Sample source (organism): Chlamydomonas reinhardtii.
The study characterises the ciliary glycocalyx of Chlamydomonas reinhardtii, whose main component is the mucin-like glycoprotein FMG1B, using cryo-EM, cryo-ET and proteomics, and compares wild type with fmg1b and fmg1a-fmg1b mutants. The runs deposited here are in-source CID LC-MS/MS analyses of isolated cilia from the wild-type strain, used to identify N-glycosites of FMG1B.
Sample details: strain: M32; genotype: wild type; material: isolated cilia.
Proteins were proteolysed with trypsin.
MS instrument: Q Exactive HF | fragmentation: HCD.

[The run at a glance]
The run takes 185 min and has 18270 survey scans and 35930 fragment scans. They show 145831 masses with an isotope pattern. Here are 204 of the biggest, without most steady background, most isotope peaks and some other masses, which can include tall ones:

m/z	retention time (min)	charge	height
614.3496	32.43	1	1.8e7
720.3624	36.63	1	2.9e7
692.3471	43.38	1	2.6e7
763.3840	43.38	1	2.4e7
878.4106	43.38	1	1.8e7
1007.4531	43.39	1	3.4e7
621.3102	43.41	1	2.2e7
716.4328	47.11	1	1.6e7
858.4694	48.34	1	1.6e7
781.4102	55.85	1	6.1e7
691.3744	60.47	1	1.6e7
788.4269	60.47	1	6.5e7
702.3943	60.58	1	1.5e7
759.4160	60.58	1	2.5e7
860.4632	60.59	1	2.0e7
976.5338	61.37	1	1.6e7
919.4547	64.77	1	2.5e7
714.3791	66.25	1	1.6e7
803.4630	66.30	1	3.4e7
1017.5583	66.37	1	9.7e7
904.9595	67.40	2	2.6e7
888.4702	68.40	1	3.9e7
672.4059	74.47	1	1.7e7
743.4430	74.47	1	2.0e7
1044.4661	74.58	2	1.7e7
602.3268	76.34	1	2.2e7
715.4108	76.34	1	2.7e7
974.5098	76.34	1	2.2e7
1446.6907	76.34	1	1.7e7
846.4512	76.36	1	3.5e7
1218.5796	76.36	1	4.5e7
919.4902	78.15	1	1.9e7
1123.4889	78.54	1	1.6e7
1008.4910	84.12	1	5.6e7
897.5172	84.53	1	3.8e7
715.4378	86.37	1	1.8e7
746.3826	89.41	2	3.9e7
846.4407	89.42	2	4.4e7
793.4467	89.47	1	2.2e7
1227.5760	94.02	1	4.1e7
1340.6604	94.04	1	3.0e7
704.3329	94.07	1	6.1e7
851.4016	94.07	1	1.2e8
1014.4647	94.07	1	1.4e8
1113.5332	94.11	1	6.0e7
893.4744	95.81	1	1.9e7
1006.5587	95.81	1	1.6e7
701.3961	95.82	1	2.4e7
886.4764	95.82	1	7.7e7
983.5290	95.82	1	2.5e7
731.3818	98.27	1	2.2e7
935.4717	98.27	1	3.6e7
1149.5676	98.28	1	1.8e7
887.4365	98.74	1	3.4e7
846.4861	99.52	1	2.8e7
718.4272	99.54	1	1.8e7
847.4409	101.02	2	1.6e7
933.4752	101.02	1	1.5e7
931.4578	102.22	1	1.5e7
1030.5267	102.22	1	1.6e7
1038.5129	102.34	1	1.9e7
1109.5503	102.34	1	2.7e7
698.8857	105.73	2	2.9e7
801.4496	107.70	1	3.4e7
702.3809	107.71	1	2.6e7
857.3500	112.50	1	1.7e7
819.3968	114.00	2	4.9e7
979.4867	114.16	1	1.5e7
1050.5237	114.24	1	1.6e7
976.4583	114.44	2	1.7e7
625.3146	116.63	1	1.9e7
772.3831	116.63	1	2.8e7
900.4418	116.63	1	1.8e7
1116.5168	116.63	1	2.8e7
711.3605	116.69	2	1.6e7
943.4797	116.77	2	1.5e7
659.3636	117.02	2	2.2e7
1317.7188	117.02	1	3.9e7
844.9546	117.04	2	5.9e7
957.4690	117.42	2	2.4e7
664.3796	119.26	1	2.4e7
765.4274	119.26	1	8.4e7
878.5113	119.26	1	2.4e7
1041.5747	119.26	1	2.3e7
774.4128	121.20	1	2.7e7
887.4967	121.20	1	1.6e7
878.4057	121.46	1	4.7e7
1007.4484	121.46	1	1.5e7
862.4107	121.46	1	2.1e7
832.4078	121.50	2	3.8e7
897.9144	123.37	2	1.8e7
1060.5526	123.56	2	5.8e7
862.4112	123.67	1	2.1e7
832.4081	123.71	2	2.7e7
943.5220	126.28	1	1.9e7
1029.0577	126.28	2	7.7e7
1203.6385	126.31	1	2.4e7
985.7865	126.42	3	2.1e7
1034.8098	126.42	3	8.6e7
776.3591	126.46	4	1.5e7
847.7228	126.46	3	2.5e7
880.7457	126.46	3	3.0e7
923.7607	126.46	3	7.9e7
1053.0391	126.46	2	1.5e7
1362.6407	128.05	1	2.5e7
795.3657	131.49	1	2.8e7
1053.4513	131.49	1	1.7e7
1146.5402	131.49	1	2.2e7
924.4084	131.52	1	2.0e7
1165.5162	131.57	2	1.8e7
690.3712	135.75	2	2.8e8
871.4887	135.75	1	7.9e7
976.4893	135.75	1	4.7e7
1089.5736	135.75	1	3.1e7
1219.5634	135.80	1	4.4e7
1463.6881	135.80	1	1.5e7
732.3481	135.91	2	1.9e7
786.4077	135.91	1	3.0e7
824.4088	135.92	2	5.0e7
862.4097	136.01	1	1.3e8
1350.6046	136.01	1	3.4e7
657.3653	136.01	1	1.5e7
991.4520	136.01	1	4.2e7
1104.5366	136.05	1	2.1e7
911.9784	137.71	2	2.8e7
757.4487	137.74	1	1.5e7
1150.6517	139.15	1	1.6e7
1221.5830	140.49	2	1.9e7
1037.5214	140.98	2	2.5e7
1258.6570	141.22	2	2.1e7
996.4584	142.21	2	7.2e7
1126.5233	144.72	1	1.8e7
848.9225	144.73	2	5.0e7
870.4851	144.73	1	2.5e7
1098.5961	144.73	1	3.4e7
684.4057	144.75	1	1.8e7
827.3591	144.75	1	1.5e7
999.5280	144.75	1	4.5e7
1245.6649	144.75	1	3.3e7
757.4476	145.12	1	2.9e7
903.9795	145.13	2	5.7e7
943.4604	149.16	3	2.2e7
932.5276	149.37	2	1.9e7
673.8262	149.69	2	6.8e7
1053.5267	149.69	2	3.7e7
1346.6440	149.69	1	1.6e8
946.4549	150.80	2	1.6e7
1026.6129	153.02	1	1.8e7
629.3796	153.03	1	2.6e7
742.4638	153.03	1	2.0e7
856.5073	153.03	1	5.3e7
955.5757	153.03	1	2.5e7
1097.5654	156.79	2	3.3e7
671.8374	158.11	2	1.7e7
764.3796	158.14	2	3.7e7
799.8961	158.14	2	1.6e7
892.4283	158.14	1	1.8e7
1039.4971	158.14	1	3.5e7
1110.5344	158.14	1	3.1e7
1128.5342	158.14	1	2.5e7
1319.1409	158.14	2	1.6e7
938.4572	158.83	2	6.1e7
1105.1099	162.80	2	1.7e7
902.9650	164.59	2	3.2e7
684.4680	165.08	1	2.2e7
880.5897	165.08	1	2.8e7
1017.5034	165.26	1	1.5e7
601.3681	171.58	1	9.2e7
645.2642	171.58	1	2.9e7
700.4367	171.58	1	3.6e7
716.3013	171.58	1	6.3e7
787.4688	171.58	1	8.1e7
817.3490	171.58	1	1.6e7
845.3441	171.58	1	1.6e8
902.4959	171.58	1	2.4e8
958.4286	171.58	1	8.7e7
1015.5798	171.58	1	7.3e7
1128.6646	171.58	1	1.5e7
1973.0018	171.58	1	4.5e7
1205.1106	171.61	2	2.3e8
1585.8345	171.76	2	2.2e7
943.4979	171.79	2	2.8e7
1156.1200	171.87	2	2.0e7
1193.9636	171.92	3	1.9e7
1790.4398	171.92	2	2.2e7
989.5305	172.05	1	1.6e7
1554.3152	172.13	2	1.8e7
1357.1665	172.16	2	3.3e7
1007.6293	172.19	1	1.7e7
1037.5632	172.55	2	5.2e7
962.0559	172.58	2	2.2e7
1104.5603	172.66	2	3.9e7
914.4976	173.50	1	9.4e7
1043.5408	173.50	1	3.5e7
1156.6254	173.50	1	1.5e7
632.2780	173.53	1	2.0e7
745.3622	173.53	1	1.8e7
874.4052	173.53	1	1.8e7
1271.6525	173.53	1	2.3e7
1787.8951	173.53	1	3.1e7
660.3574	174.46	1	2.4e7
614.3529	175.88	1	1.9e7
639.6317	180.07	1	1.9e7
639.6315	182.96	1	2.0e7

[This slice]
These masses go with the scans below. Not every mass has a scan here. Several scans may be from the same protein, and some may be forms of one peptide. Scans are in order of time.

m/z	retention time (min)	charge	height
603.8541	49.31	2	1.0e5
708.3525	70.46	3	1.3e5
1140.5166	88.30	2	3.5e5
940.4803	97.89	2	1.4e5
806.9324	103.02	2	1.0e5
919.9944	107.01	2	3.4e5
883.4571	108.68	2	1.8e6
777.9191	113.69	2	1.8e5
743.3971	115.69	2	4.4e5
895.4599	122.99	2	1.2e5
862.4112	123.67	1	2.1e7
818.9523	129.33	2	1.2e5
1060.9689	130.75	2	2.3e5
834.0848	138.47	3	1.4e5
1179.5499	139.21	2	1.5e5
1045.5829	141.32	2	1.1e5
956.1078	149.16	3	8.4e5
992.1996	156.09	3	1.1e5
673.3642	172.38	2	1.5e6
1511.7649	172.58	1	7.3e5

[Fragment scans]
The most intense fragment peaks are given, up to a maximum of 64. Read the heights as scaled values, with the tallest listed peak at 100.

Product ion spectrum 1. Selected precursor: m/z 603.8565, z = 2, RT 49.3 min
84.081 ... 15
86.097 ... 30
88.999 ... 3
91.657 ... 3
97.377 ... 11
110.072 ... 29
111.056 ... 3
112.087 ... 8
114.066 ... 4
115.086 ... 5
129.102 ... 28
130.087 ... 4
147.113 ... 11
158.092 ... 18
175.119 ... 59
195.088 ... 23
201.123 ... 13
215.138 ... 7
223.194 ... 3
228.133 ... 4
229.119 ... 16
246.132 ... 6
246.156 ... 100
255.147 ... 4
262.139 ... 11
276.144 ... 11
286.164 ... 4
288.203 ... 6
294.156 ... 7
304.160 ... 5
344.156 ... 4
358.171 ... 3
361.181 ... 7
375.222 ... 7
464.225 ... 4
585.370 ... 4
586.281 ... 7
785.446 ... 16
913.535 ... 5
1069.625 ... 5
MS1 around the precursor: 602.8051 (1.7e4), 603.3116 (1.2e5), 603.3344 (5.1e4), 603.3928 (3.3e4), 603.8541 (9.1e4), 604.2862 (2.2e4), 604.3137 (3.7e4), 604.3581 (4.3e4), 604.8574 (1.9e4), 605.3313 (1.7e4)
Rank 1: HGVKPETVALR
P(correct): 0.99
From: Flagellar radial spoke protein 5 (RSP5, Q27YU7)
Assignments: y1 (175.12), immonium L/I (86.10), immonium H (110.07), b2 (195.09), y1-NH3 (158.09), y7 (785.45), immonium K-NH3 (84.08), internal-TV (201.12), b3-H2O (276.14), immonium R-NH3 (112.09), b3 (294.16), y2 (288.20), y8 (913.54), y10 (1069.63)

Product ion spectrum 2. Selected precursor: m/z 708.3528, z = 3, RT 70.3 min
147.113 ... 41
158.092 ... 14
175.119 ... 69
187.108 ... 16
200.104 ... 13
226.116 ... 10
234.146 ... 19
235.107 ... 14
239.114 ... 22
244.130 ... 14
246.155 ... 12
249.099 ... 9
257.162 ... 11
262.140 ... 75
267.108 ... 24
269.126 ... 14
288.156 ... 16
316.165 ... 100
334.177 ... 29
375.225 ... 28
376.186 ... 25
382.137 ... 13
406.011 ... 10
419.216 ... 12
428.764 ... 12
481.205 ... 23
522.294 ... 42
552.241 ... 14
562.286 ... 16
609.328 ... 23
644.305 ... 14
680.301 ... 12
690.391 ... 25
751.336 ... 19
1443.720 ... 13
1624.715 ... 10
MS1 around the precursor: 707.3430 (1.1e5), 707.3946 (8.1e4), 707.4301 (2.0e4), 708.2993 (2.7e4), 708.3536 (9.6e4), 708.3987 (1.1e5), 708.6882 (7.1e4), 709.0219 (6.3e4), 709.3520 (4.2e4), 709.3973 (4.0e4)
Rank 1: HEDVAQAEAEAAERPTIASK
P(correct): 0.90
From: Uncharacterized protein (CHLRE_01g022750v5, A0A2K3E663)
Assignments: y10^2 (522.29), y1 (147.11), b2 (267.11), b4 (481.21), a2 (239.11), y2 (234.15), b7 (751.34), y3-NH3 (288.16), b5 (552.24), b3 (382.14), b6 (680.30), b2-H2O (249.10)

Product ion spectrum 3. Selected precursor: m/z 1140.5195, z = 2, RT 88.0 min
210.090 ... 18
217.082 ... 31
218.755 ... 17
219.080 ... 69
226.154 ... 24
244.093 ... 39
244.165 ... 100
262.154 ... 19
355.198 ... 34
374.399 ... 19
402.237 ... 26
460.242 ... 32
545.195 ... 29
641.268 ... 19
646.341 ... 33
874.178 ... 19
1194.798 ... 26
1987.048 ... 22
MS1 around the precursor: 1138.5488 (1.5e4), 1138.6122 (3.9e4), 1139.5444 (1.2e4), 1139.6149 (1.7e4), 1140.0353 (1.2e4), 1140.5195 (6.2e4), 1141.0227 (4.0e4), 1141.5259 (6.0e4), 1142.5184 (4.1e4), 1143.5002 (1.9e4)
Rank 1: M[Oxidation]ATDQLQVDEDSGEVSVSEPK
P(correct): 0.60
From: Flagellar radial spoke protein 5 (RSP5, Q27YU7), if the peptide is right
Assignments: y2 (244.17), b2 (219.08), internal-DQ (244.09), y3-H2O (355.20), y6 (646.34), y4 (460.24), internal-TD (217.08), b5-H2O (545.20), y2-H2O (226.15)

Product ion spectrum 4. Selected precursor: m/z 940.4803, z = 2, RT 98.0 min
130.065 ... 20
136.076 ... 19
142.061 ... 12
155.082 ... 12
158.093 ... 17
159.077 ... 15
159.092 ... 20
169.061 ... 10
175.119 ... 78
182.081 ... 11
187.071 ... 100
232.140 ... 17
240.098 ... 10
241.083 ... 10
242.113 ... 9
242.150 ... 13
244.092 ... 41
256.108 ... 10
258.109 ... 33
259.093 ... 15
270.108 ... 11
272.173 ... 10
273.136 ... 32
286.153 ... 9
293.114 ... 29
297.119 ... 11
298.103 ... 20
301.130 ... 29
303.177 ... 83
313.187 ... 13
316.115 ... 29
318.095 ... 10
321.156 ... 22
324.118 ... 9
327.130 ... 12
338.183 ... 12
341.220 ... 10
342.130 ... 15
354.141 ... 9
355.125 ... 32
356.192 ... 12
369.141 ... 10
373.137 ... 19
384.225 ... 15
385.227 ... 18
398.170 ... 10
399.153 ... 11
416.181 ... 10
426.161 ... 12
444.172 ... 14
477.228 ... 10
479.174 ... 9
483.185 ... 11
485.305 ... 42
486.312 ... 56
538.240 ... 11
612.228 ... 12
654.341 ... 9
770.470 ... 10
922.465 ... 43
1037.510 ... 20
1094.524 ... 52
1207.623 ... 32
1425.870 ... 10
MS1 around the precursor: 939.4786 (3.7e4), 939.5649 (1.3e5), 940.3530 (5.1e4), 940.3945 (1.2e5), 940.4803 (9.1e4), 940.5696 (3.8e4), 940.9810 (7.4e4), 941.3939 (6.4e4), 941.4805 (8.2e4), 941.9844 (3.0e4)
Rank 1: NWTGTIIGPANTVHDQR
P(correct): 0.90
From: Ubiquitin-conjugating enzyme E2 isoform (UBCX, Q8VZX3)
Assignments: y2 (303.18), y1 (175.12), y10 (1094.52), b9-H2O (922.47), y11 (1207.62), a2 (273.14), b2 (301.13), immonium W (159.09), y9 (1037.51), y1-NH3 (158.09), internal-TVH (338.18), y4-NH3 (538.24), y2-NH3 (286.15), y5 (654.34)

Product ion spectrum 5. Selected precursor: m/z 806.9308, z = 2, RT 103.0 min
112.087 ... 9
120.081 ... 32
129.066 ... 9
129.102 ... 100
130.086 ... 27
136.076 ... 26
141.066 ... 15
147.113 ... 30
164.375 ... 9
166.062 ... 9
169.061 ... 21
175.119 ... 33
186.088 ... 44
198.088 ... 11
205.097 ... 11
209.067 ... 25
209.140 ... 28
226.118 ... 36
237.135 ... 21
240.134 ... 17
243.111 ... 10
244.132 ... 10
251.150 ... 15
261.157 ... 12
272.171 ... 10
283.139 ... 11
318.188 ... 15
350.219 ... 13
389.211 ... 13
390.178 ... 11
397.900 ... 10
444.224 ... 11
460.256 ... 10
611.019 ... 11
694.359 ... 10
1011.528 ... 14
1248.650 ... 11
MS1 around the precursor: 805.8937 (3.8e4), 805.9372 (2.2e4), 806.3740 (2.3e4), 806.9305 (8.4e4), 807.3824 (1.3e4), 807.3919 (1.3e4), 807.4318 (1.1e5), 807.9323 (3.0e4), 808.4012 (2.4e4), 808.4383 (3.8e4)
Rank 1: GQFGVIHVVTDAAGNK
P(correct): 0.90
From: Uncharacterized protein (CHLRE_01g009500v5, A0A2K3E5B6)
Assignments: y1-H2O (129.10), b2 (186.09), immonium F (120.08), y1 (147.11), y1-NH3 (130.09), b2-NH3 (169.06), y10 (1011.53), internal-VIH (350.22), y4 (389.21), y2 (261.16), b4 (390.18), y5 (460.26), internal-AGN (243.11), y2-NH3 (244.13)

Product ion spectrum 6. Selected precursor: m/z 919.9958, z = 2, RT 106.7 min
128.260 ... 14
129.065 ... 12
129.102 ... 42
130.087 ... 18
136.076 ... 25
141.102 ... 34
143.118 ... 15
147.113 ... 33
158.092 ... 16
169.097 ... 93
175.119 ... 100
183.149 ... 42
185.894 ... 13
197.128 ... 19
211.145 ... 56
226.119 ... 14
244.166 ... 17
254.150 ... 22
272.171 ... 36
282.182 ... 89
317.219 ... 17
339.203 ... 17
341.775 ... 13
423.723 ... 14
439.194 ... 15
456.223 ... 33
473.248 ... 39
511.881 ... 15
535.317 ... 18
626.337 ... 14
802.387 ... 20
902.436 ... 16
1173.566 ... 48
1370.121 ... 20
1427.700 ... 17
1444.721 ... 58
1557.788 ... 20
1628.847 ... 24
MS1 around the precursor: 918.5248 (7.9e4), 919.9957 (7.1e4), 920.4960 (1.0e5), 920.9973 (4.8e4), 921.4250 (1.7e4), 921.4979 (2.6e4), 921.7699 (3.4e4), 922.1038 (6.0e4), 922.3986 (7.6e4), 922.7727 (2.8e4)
Rank 1: LPAIGTINSGINSGAPSNR
P(correct): 0.90
From: Uncharacterized protein (CHLRE_07g350350v5, A8IU61)
Assignments: y1 (175.12), internal-PA (169.10), b3 (282.18), y15 (1444.72), b2 (211.15), y12 (1173.57), a2 (183.15), y4 (473.25), internal-PA-CO (141.10), y4-NH3 (456.22), y17 (1628.85), y16 (1557.79), y8 (802.39), b6-H2O (535.32), internal-PAIG (339.20), y15-NH3 (1427.70), y1-NH3 (158.09), internal-GAP (226.12), internal-GA (129.07)

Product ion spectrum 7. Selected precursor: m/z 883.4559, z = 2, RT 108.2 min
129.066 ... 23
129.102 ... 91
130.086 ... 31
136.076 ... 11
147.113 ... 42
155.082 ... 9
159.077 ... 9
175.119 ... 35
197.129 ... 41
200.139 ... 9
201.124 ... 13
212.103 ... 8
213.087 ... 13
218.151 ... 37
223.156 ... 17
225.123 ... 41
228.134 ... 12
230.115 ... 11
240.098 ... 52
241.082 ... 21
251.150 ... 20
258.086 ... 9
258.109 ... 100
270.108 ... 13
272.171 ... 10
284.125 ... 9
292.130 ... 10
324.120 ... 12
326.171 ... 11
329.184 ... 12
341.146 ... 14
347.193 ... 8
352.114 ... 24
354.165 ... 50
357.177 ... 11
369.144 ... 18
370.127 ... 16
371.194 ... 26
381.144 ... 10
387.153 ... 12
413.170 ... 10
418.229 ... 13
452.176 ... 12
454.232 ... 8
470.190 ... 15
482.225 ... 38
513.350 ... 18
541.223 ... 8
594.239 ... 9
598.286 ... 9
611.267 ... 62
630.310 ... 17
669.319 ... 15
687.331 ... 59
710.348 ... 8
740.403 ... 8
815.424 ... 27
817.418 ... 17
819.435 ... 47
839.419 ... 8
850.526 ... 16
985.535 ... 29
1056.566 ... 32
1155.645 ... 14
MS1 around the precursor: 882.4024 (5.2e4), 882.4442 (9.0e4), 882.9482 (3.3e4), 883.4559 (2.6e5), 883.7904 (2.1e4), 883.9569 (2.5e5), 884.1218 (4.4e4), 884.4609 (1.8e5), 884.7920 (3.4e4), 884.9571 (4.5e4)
Rank 1: [Gln->pyro-Glu]-QLEQEVAGLKGPDAEAK
P(correct): 0.99
From: Flagellar radial spoke protein 5 (RSP5, Q27YU7)
Assignments: internal-EQ (258.11), y1-H2O (129.10), b5 (611.27), y7 (687.33), internal-EQ-H2O (240.10), b3 (354.17), y1 (147.11), a2 (197.13), b2 (225.12), b4 (482.23), y2 (218.15), y11 (1056.57), y1-NH3 (130.09), y10 (985.54), y8 (815.42), internal-LEQ (371.19), internal-AG (129.07), y6 (630.31), y7-H2O (669.32), y12 (1155.65), internal-GPDA (341.15), y4 (418.23), y2-NH3 (201.12), internal-GPD (270.11), internal-PD (213.09), y3-H2O (329.18), internal-EQE (387.15), internal-VAG (228.13), internal-QEV (357.18), a3 (326.17), internal-EQ-CO (230.12), internal-GP (155.08), y2-H2O (200.14), b5-NH3 (594.24), internal-PDA (284.13), y3 (347.19), a4 (454.23)

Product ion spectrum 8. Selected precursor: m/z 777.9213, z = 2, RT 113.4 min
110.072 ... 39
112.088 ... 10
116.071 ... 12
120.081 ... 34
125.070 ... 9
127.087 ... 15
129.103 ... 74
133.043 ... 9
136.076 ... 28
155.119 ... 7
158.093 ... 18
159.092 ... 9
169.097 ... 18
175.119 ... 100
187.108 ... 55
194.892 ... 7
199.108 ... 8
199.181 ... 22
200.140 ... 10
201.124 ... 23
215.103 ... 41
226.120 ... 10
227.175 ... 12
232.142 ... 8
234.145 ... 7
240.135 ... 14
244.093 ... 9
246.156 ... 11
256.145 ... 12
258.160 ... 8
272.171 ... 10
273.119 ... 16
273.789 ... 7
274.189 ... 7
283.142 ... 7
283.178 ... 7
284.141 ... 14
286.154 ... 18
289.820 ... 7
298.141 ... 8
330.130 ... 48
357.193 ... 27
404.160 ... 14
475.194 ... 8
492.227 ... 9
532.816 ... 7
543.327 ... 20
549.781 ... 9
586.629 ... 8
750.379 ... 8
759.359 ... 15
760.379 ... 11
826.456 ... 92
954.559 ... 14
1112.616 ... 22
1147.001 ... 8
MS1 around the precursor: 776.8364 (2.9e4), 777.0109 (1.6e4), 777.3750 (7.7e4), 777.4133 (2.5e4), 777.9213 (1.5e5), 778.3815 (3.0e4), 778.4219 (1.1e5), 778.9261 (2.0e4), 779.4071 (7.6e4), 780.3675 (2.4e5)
Rank 1: DVDLSAKPWPAISR
P(correct): 0.99
From: Uncharacterized protein (CHLRE_01g009500v5, A0A2K3E5B6)
Assignments: y1 (175.12), y7 (826.46), a2 (187.11), b3 (330.13), b2 (215.10), y10 (1112.62), y5 (543.33), y1-NH3 (158.09), y8 (954.56), immonium R-NH3 (112.09), immonium W (159.09)

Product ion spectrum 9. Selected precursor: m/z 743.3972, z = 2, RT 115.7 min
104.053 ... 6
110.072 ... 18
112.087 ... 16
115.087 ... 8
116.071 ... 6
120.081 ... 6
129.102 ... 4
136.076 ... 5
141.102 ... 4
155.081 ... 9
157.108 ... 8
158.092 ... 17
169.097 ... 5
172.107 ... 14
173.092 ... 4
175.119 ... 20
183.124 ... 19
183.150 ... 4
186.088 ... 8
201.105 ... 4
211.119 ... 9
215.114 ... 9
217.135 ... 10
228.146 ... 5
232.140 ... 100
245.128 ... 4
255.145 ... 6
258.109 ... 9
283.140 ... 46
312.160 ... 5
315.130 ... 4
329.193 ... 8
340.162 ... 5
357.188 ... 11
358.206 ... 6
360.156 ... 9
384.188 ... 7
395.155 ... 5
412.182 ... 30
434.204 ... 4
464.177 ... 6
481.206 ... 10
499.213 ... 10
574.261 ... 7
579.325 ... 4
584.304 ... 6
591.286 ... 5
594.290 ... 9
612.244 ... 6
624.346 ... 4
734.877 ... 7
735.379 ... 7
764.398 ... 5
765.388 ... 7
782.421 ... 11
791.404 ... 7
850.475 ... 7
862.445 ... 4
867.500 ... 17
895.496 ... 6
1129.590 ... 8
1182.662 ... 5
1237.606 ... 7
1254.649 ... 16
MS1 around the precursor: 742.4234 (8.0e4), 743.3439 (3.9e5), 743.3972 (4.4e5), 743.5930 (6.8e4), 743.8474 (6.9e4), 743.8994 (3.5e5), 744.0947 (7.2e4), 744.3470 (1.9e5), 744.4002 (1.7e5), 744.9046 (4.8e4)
Rank 1: RAEGPLASLPFDGR
P(correct): 0.99
From: Uncharacterized protein (CHLRE_17g724400v5, A8J6L0)
Assignments: y2 (232.14), y1 (175.12), y1-NH3 (158.09), a9 (867.50), b12 (1254.65), immonium R-NH3 (112.09), b3 (357.19), b8 (782.42), internal-PF-CO (217.14), internal-PFD (360.16), b2-NH3 (211.12), y2-NH3 (215.11), internal-GP (155.08), internal-AEG (258.11), y11 (1129.59), a3 (329.19), y1-H2O (157.11), prec-NH3^2 M+1 (735.38), prec-NH3^2 (734.88), b8-NH3 (765.39), y5-NH3 (574.26), y7 (791.40), immonium F (120.08), b9 (895.50), y5 (591.29), b3-NH3 (340.16), b8-H2O (764.40), b2 (228.15), internal-PF (245.13), y8 (862.45), b6 (624.35)

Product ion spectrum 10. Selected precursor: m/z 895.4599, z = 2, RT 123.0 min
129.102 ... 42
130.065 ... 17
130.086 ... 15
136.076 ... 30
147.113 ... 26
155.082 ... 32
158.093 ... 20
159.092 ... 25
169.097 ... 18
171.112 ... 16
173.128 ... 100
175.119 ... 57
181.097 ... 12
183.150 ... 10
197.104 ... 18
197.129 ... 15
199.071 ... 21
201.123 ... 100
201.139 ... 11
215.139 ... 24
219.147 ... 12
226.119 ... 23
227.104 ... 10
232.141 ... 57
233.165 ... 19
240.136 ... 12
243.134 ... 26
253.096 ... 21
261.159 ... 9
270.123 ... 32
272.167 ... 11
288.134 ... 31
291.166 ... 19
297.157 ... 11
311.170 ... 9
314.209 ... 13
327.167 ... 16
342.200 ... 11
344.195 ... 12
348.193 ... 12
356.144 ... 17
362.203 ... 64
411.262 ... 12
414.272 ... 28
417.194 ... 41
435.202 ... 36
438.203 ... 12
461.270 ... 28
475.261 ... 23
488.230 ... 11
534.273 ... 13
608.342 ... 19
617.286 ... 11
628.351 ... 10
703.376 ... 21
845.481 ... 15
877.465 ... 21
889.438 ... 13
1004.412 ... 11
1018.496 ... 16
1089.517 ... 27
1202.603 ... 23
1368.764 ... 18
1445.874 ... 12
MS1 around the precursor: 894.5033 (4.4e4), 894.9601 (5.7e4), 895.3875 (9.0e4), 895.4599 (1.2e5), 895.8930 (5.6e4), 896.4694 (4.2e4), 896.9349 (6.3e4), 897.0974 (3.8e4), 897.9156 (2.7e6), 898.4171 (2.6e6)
Rank 1: ESVTGLLAEADLDKDGR with an M+1 precursor
P(correct): 0.99
From: Uncharacterized protein (CHLRE_01g009500v5, A0A2K3E5B6)
Assignments: y1 (175.12), y2 (232.14), b4 (417.19), y10 (1089.52), y4 (475.26), y11 (1202.60), y6 (703.38), b2-H2O (199.07), y1-NH3 (158.09), y8 (889.44)

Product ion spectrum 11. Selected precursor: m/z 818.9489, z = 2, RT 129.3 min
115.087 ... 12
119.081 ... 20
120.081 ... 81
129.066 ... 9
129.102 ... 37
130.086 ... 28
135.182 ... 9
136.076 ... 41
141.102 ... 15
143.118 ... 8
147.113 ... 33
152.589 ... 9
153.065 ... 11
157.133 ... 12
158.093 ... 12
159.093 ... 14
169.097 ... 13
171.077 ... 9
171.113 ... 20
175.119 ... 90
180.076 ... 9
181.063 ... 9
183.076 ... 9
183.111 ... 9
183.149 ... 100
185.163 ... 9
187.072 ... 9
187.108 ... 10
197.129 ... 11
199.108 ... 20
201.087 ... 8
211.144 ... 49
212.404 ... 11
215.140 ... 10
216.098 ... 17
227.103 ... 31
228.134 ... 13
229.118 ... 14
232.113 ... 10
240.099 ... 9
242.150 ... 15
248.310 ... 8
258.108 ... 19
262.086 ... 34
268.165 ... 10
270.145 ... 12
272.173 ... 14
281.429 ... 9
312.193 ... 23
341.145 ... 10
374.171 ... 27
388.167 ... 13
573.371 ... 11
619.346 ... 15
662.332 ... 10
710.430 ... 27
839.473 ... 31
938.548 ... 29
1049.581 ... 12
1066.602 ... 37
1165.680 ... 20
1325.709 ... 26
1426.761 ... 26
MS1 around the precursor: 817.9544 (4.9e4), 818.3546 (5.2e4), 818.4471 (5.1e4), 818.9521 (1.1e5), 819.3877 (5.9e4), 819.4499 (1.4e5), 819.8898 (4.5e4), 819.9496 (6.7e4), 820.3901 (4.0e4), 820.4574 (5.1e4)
Rank 1: PITC[Carbamidomethyl]VQVEHSVLVR
P(correct): 0.99
From: Flagellar radial spoke protein 5 (RSP5, Q27YU7)
Assignments: a2 (183.15), y1 (175.12), b2 (211.14), y9 (1066.60), y7 (839.47), y8 (938.55), y6 (710.43), y12 (1426.76), y11 (1325.71), b3 (312.19), y10 (1165.68), internal-C[Carbamidomethyl]VQ (388.17), y9-NH3 (1049.58), y1-NH3 (158.09), y5 (573.37)

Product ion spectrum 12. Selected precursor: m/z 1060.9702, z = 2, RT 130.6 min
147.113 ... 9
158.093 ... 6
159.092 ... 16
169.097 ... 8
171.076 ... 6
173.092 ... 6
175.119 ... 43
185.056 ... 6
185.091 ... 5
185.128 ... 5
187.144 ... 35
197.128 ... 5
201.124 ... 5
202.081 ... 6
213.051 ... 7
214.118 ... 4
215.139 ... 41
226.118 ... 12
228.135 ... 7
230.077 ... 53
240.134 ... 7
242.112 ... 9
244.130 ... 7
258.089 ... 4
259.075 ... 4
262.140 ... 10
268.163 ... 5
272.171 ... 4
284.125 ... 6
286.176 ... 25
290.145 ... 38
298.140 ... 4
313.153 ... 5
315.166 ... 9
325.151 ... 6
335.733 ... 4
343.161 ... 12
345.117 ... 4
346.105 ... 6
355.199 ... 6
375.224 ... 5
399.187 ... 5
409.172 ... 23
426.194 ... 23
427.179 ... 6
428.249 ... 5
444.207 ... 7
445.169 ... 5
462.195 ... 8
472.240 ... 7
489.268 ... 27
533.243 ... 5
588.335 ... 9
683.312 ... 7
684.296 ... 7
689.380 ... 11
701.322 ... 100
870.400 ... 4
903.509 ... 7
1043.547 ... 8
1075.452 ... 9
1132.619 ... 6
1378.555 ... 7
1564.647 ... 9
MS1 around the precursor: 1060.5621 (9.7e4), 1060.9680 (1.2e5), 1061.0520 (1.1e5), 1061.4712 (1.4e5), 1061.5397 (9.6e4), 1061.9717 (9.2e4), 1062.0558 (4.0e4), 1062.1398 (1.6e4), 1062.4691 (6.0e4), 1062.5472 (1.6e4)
Rank 1: DNLTLWTSDMQDPAAGDDR
P(correct): 0.99
From: 14-3-3-like protein (P52908)
Assignments: y7 (701.32), b2 (230.08), y1 (175.12), internal-LT (215.14), y2 (290.15), internal-LT-CO (187.14), b4-H2O (426.19), immonium W (159.09), b3 (343.16), y14 (1564.65), y10 (1075.45), a3 (315.17), internal-PA (169.10), y4 (462.20), b4 (444.21), internal-PAA (240.13), internal-NL (228.14), y13 (1378.56), y7-NH3 (684.30), b2-NH3 (213.05), y7-H2O (683.31), b4-NH3 (427.18), a2 (202.08), internal-DPA (284.13), b3-H2O (325.15), y1-NH3 (158.09), internal-LT-H2O (197.13), y4-NH3 (445.17)

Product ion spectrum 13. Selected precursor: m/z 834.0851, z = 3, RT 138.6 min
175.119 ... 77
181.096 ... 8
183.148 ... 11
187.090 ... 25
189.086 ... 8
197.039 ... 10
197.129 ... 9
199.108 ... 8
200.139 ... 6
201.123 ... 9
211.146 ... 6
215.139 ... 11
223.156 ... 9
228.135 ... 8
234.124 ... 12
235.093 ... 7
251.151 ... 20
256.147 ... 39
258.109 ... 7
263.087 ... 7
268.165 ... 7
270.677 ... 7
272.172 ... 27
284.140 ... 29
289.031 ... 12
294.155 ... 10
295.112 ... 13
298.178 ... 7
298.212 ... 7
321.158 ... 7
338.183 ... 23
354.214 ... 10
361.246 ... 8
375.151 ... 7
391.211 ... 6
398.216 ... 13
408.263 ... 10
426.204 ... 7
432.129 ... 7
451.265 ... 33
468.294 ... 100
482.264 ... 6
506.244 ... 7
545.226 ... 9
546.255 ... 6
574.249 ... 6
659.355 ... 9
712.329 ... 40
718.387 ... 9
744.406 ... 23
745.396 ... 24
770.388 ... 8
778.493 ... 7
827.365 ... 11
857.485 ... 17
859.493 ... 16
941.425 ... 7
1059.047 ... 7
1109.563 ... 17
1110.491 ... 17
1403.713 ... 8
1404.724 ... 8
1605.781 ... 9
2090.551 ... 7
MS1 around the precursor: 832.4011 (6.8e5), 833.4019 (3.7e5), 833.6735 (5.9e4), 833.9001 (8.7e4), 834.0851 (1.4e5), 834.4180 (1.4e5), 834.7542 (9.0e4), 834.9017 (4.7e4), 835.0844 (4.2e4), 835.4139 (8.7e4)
Rank 1: PWTAEPGRPLVSVPWDGTSEYR
P(correct): 0.90
From: Uncharacterized protein (CHLRE_17g724400v5, A8J6L0)
Assignments: y1 (175.12), y6 (712.33), a2 (256.15), b2 (284.14), b14^2 (744.41), y2 (338.18), y9 (1110.49), y7 (827.37), y14 (1605.78), y2-NH3 (321.16), internal-GTSE (375.15)

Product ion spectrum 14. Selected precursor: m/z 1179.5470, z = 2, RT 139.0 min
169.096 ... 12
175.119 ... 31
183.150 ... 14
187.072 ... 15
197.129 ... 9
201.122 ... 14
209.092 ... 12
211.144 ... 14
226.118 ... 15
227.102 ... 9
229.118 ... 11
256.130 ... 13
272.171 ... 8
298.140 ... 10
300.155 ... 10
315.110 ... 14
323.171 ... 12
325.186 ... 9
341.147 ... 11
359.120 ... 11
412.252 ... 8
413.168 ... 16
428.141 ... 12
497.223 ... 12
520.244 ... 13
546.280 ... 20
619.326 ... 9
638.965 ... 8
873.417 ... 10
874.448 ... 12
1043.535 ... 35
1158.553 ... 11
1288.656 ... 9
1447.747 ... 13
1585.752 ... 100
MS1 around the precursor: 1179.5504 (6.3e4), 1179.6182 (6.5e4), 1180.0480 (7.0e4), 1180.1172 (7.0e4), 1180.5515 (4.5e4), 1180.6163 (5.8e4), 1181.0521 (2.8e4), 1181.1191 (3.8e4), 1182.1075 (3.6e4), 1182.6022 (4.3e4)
Rank 1: GDADLDSVPGC[Carbamidomethyl]LDAVNNVGGWAR
P(correct): 0.90
From: Flagellar radial spoke protein 5 (RSP5, Q27YU7)
Assignments: y15 (1585.75), y10 (1043.54), y1 (175.12), y5 (546.28), internal-DA (187.07), internal-PGC[Carbamidomethyl] (315.11), internal-DL-CO (201.12), internal-DL (229.12), y11 (1158.55), b4 (359.12), internal-ADL (300.16), internal-VP (197.13)

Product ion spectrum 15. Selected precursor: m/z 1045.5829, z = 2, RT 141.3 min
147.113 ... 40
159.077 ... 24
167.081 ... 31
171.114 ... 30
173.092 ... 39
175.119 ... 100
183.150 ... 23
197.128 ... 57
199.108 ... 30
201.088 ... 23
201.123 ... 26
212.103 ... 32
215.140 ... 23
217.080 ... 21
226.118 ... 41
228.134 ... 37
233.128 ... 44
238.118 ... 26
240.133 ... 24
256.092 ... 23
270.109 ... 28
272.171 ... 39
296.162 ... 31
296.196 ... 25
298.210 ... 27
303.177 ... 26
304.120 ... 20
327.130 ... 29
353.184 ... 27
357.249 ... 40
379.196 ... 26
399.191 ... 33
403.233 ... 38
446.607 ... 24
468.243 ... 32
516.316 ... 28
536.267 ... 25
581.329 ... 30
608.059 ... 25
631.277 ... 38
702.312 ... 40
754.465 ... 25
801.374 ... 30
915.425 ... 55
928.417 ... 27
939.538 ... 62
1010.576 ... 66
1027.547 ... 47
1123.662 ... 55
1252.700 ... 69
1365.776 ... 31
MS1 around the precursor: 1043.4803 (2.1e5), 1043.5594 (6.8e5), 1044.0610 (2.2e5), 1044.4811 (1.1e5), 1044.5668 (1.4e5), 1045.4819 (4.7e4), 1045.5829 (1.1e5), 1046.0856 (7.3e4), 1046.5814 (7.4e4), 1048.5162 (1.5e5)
Rank 1: SAVPPTTALELAGQGPVVVGAR
P(correct): 0.90
From: Uncharacterized protein (CHLRE_01g022750v5, A0A2K3E663)
Assignments: y1 (175.12), y13 (1252.70), y11 (1010.58), y10 (939.54), y12 (1123.66), internal-VGA (228.13), internal-PPTTA (468.24), internal-PPT (296.16), y14 (1365.78), internal-PPTTAL (581.33), internal-VVV (298.21), y3 (303.18), internal-PVV (296.20), y8 (754.47), b3-H2O (240.13), b2 (159.08)

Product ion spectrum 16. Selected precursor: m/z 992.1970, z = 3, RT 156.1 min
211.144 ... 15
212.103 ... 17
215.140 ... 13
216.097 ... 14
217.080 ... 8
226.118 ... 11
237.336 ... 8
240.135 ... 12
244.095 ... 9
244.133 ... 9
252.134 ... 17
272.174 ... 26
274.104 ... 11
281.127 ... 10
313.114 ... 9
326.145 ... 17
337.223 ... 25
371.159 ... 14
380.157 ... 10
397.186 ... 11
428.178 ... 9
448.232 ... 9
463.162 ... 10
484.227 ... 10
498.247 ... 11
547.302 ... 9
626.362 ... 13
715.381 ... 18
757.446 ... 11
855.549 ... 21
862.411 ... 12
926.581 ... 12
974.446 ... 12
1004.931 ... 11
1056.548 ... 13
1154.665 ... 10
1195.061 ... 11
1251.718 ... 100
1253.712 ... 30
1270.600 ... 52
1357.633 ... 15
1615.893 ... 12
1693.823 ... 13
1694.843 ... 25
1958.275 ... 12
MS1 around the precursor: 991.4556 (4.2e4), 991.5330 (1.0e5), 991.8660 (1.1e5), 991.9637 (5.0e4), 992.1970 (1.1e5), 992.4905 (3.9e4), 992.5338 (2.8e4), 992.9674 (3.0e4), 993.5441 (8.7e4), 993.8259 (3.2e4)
Rank 1: RPTAEVGTGSGAADSPGPIPGGNAGALAAALLR with an M+2 precursor
P(correct): 0.60
From: Uncharacterized protein (CHLRE_01g022750v5, A0A2K3E663), if the peptide is right
Assignments: y14 (1251.72), b14 (1270.60), y9 (855.55), internal-PGP (252.13), internal-PGGN (326.15), internal-PGG (212.10), b15 (1357.63), internal-GTG (216.10), internal-ADSP (371.16), y14^2 (626.36), y10 (926.58), b11-H2O^2 (498.25), internal-PGGNA (397.19), internal-ADS (274.10), y13 (1154.67)

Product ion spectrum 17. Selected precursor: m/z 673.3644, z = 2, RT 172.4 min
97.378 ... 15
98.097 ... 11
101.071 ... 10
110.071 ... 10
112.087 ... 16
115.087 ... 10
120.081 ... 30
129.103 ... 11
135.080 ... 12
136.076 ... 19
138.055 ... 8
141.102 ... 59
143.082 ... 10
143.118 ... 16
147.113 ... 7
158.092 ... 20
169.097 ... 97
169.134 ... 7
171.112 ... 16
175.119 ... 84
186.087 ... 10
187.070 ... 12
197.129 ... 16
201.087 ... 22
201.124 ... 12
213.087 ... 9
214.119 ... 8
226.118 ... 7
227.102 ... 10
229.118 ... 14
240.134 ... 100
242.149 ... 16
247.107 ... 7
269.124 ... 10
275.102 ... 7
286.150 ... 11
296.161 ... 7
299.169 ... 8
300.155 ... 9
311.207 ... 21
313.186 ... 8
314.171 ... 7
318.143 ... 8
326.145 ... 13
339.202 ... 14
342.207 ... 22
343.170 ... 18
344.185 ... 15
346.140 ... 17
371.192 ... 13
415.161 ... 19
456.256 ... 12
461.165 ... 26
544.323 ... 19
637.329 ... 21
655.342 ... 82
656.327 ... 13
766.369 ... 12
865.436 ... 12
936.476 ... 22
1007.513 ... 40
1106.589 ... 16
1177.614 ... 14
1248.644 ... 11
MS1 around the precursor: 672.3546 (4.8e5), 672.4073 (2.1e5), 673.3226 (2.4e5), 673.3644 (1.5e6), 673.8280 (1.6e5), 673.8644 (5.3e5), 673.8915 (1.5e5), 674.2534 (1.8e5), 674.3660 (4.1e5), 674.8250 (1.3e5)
Rank 1: PAAVAAVEAYVER
P(correct): 0.99
From: Flagellar radial spoke protein 5 (RSP5, Q27YU7)
Assignments: b3 (240.13), b2 (169.10), y1 (175.12), a2 (141.10), y9 (1007.51), internal-EA (201.09), y8 (936.48), y5 (637.33), a4 (311.21), y1-NH3 (158.09), immonium Y (136.08), internal-AV-CO (143.12), internal-AV (171.11), y10 (1106.59), immonium R-NH3 (112.09), internal-AAV (242.15), internal-VE (229.12), b4 (339.20), y11 (1177.61), internal-AAVE (371.19), y7 (865.44), y6 (766.37), internal-VE-CO (201.12), y12 (1248.64), y2-H2O (286.15), internal-AA-CO (115.09), internal-AA (143.08), internal-AVE (300.16), internal-AAVA (313.19)

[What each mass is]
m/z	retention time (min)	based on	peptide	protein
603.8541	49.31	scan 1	HGVKPETVALR	RSP5
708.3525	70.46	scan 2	HEDVAQAEAEAAERPTIASK	Uncharacterized protein (A0A2K3E663)
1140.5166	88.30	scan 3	M[Oxidation]ATDQLQVDEDSGEVSVSEPK (uncertain)	RSP5, if the peptide is right
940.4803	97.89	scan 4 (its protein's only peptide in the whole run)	NWTGTIIGPANTVHDQR	UBCX (rests on one peptide)
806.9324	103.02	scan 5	GQFGVIHVVTDAAGNK	Uncharacterized protein (A0A2K3E5B6)
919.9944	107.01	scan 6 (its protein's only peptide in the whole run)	LPAIGTINSGINSGAPSNR	Uncharacterized protein (A8IU61) (rests on one peptide)
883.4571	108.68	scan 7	[Gln->pyro-Glu]-QLEQEVAGLKGPDAEAK	RSP5
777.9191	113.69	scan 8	DVDLSAKPWPAISR	Uncharacterized protein (A0A2K3E5B6)
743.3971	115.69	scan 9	RAEGPLASLPFDGR	Uncharacterized protein (A8J6L0)
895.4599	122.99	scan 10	ESVTGLLAEADLDKDGR with an M+1 precursor	Uncharacterized protein (A0A2K3E5B6)
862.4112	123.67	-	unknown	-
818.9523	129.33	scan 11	PITC[Carbamidomethyl]VQVEHSVLVR	RSP5
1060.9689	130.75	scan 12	DNLTLWTSDMQDPAAGDDR	14-3-3-like protein (P52908)
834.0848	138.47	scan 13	PWTAEPGRPLVSVPWDGTSEYR	Uncharacterized protein (A8J6L0)
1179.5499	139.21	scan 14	GDADLDSVPGC[Carbamidomethyl]LDAVNNVGGWAR	RSP5
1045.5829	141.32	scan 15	SAVPPTTALELAGQGPVVVGAR	Uncharacterized protein (A0A2K3E663)
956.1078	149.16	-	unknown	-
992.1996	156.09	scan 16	RPTAEVGTGSGAADSPGPIPGGNAGALAAALLR with an M+2 precursor (uncertain)	Uncharacterized protein (A0A2K3E663), if the peptide is right
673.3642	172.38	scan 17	PAAVAAVEAYVER	RSP5
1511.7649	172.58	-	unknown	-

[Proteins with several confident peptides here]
- Scans 1, 7, 11, 14 and 17: 5 peptides of Flagellar radial spoke protein 5 (RSP5, Q27YU7). These scans cover residues 112-128, 251-263, 353-366, 408-430 and 445-455 of its 527 residues. Scan 3 may belong here too.
- Scans 2 and 15: 2 peptides of Uncharacterized protein (CHLRE_01g022750v5, A0A2K3E663). These scans cover residues 636-657 and 2474-2493 of its 2577 residues. Scan 16 may belong here too.
- Scans 5, 8 and 10: 3 peptides of Uncharacterized protein (CHLRE_01g009500v5, A0A2K3E5B6). These scans cover residues 63-78, 270-283 and 471-487 of its 764 residues.
- Scans 9 and 13: 2 peptides of Uncharacterized protein (CHLRE_17g724400v5, A8J6L0). These scans cover residues 113-126 and 172-193 of its 286 residues.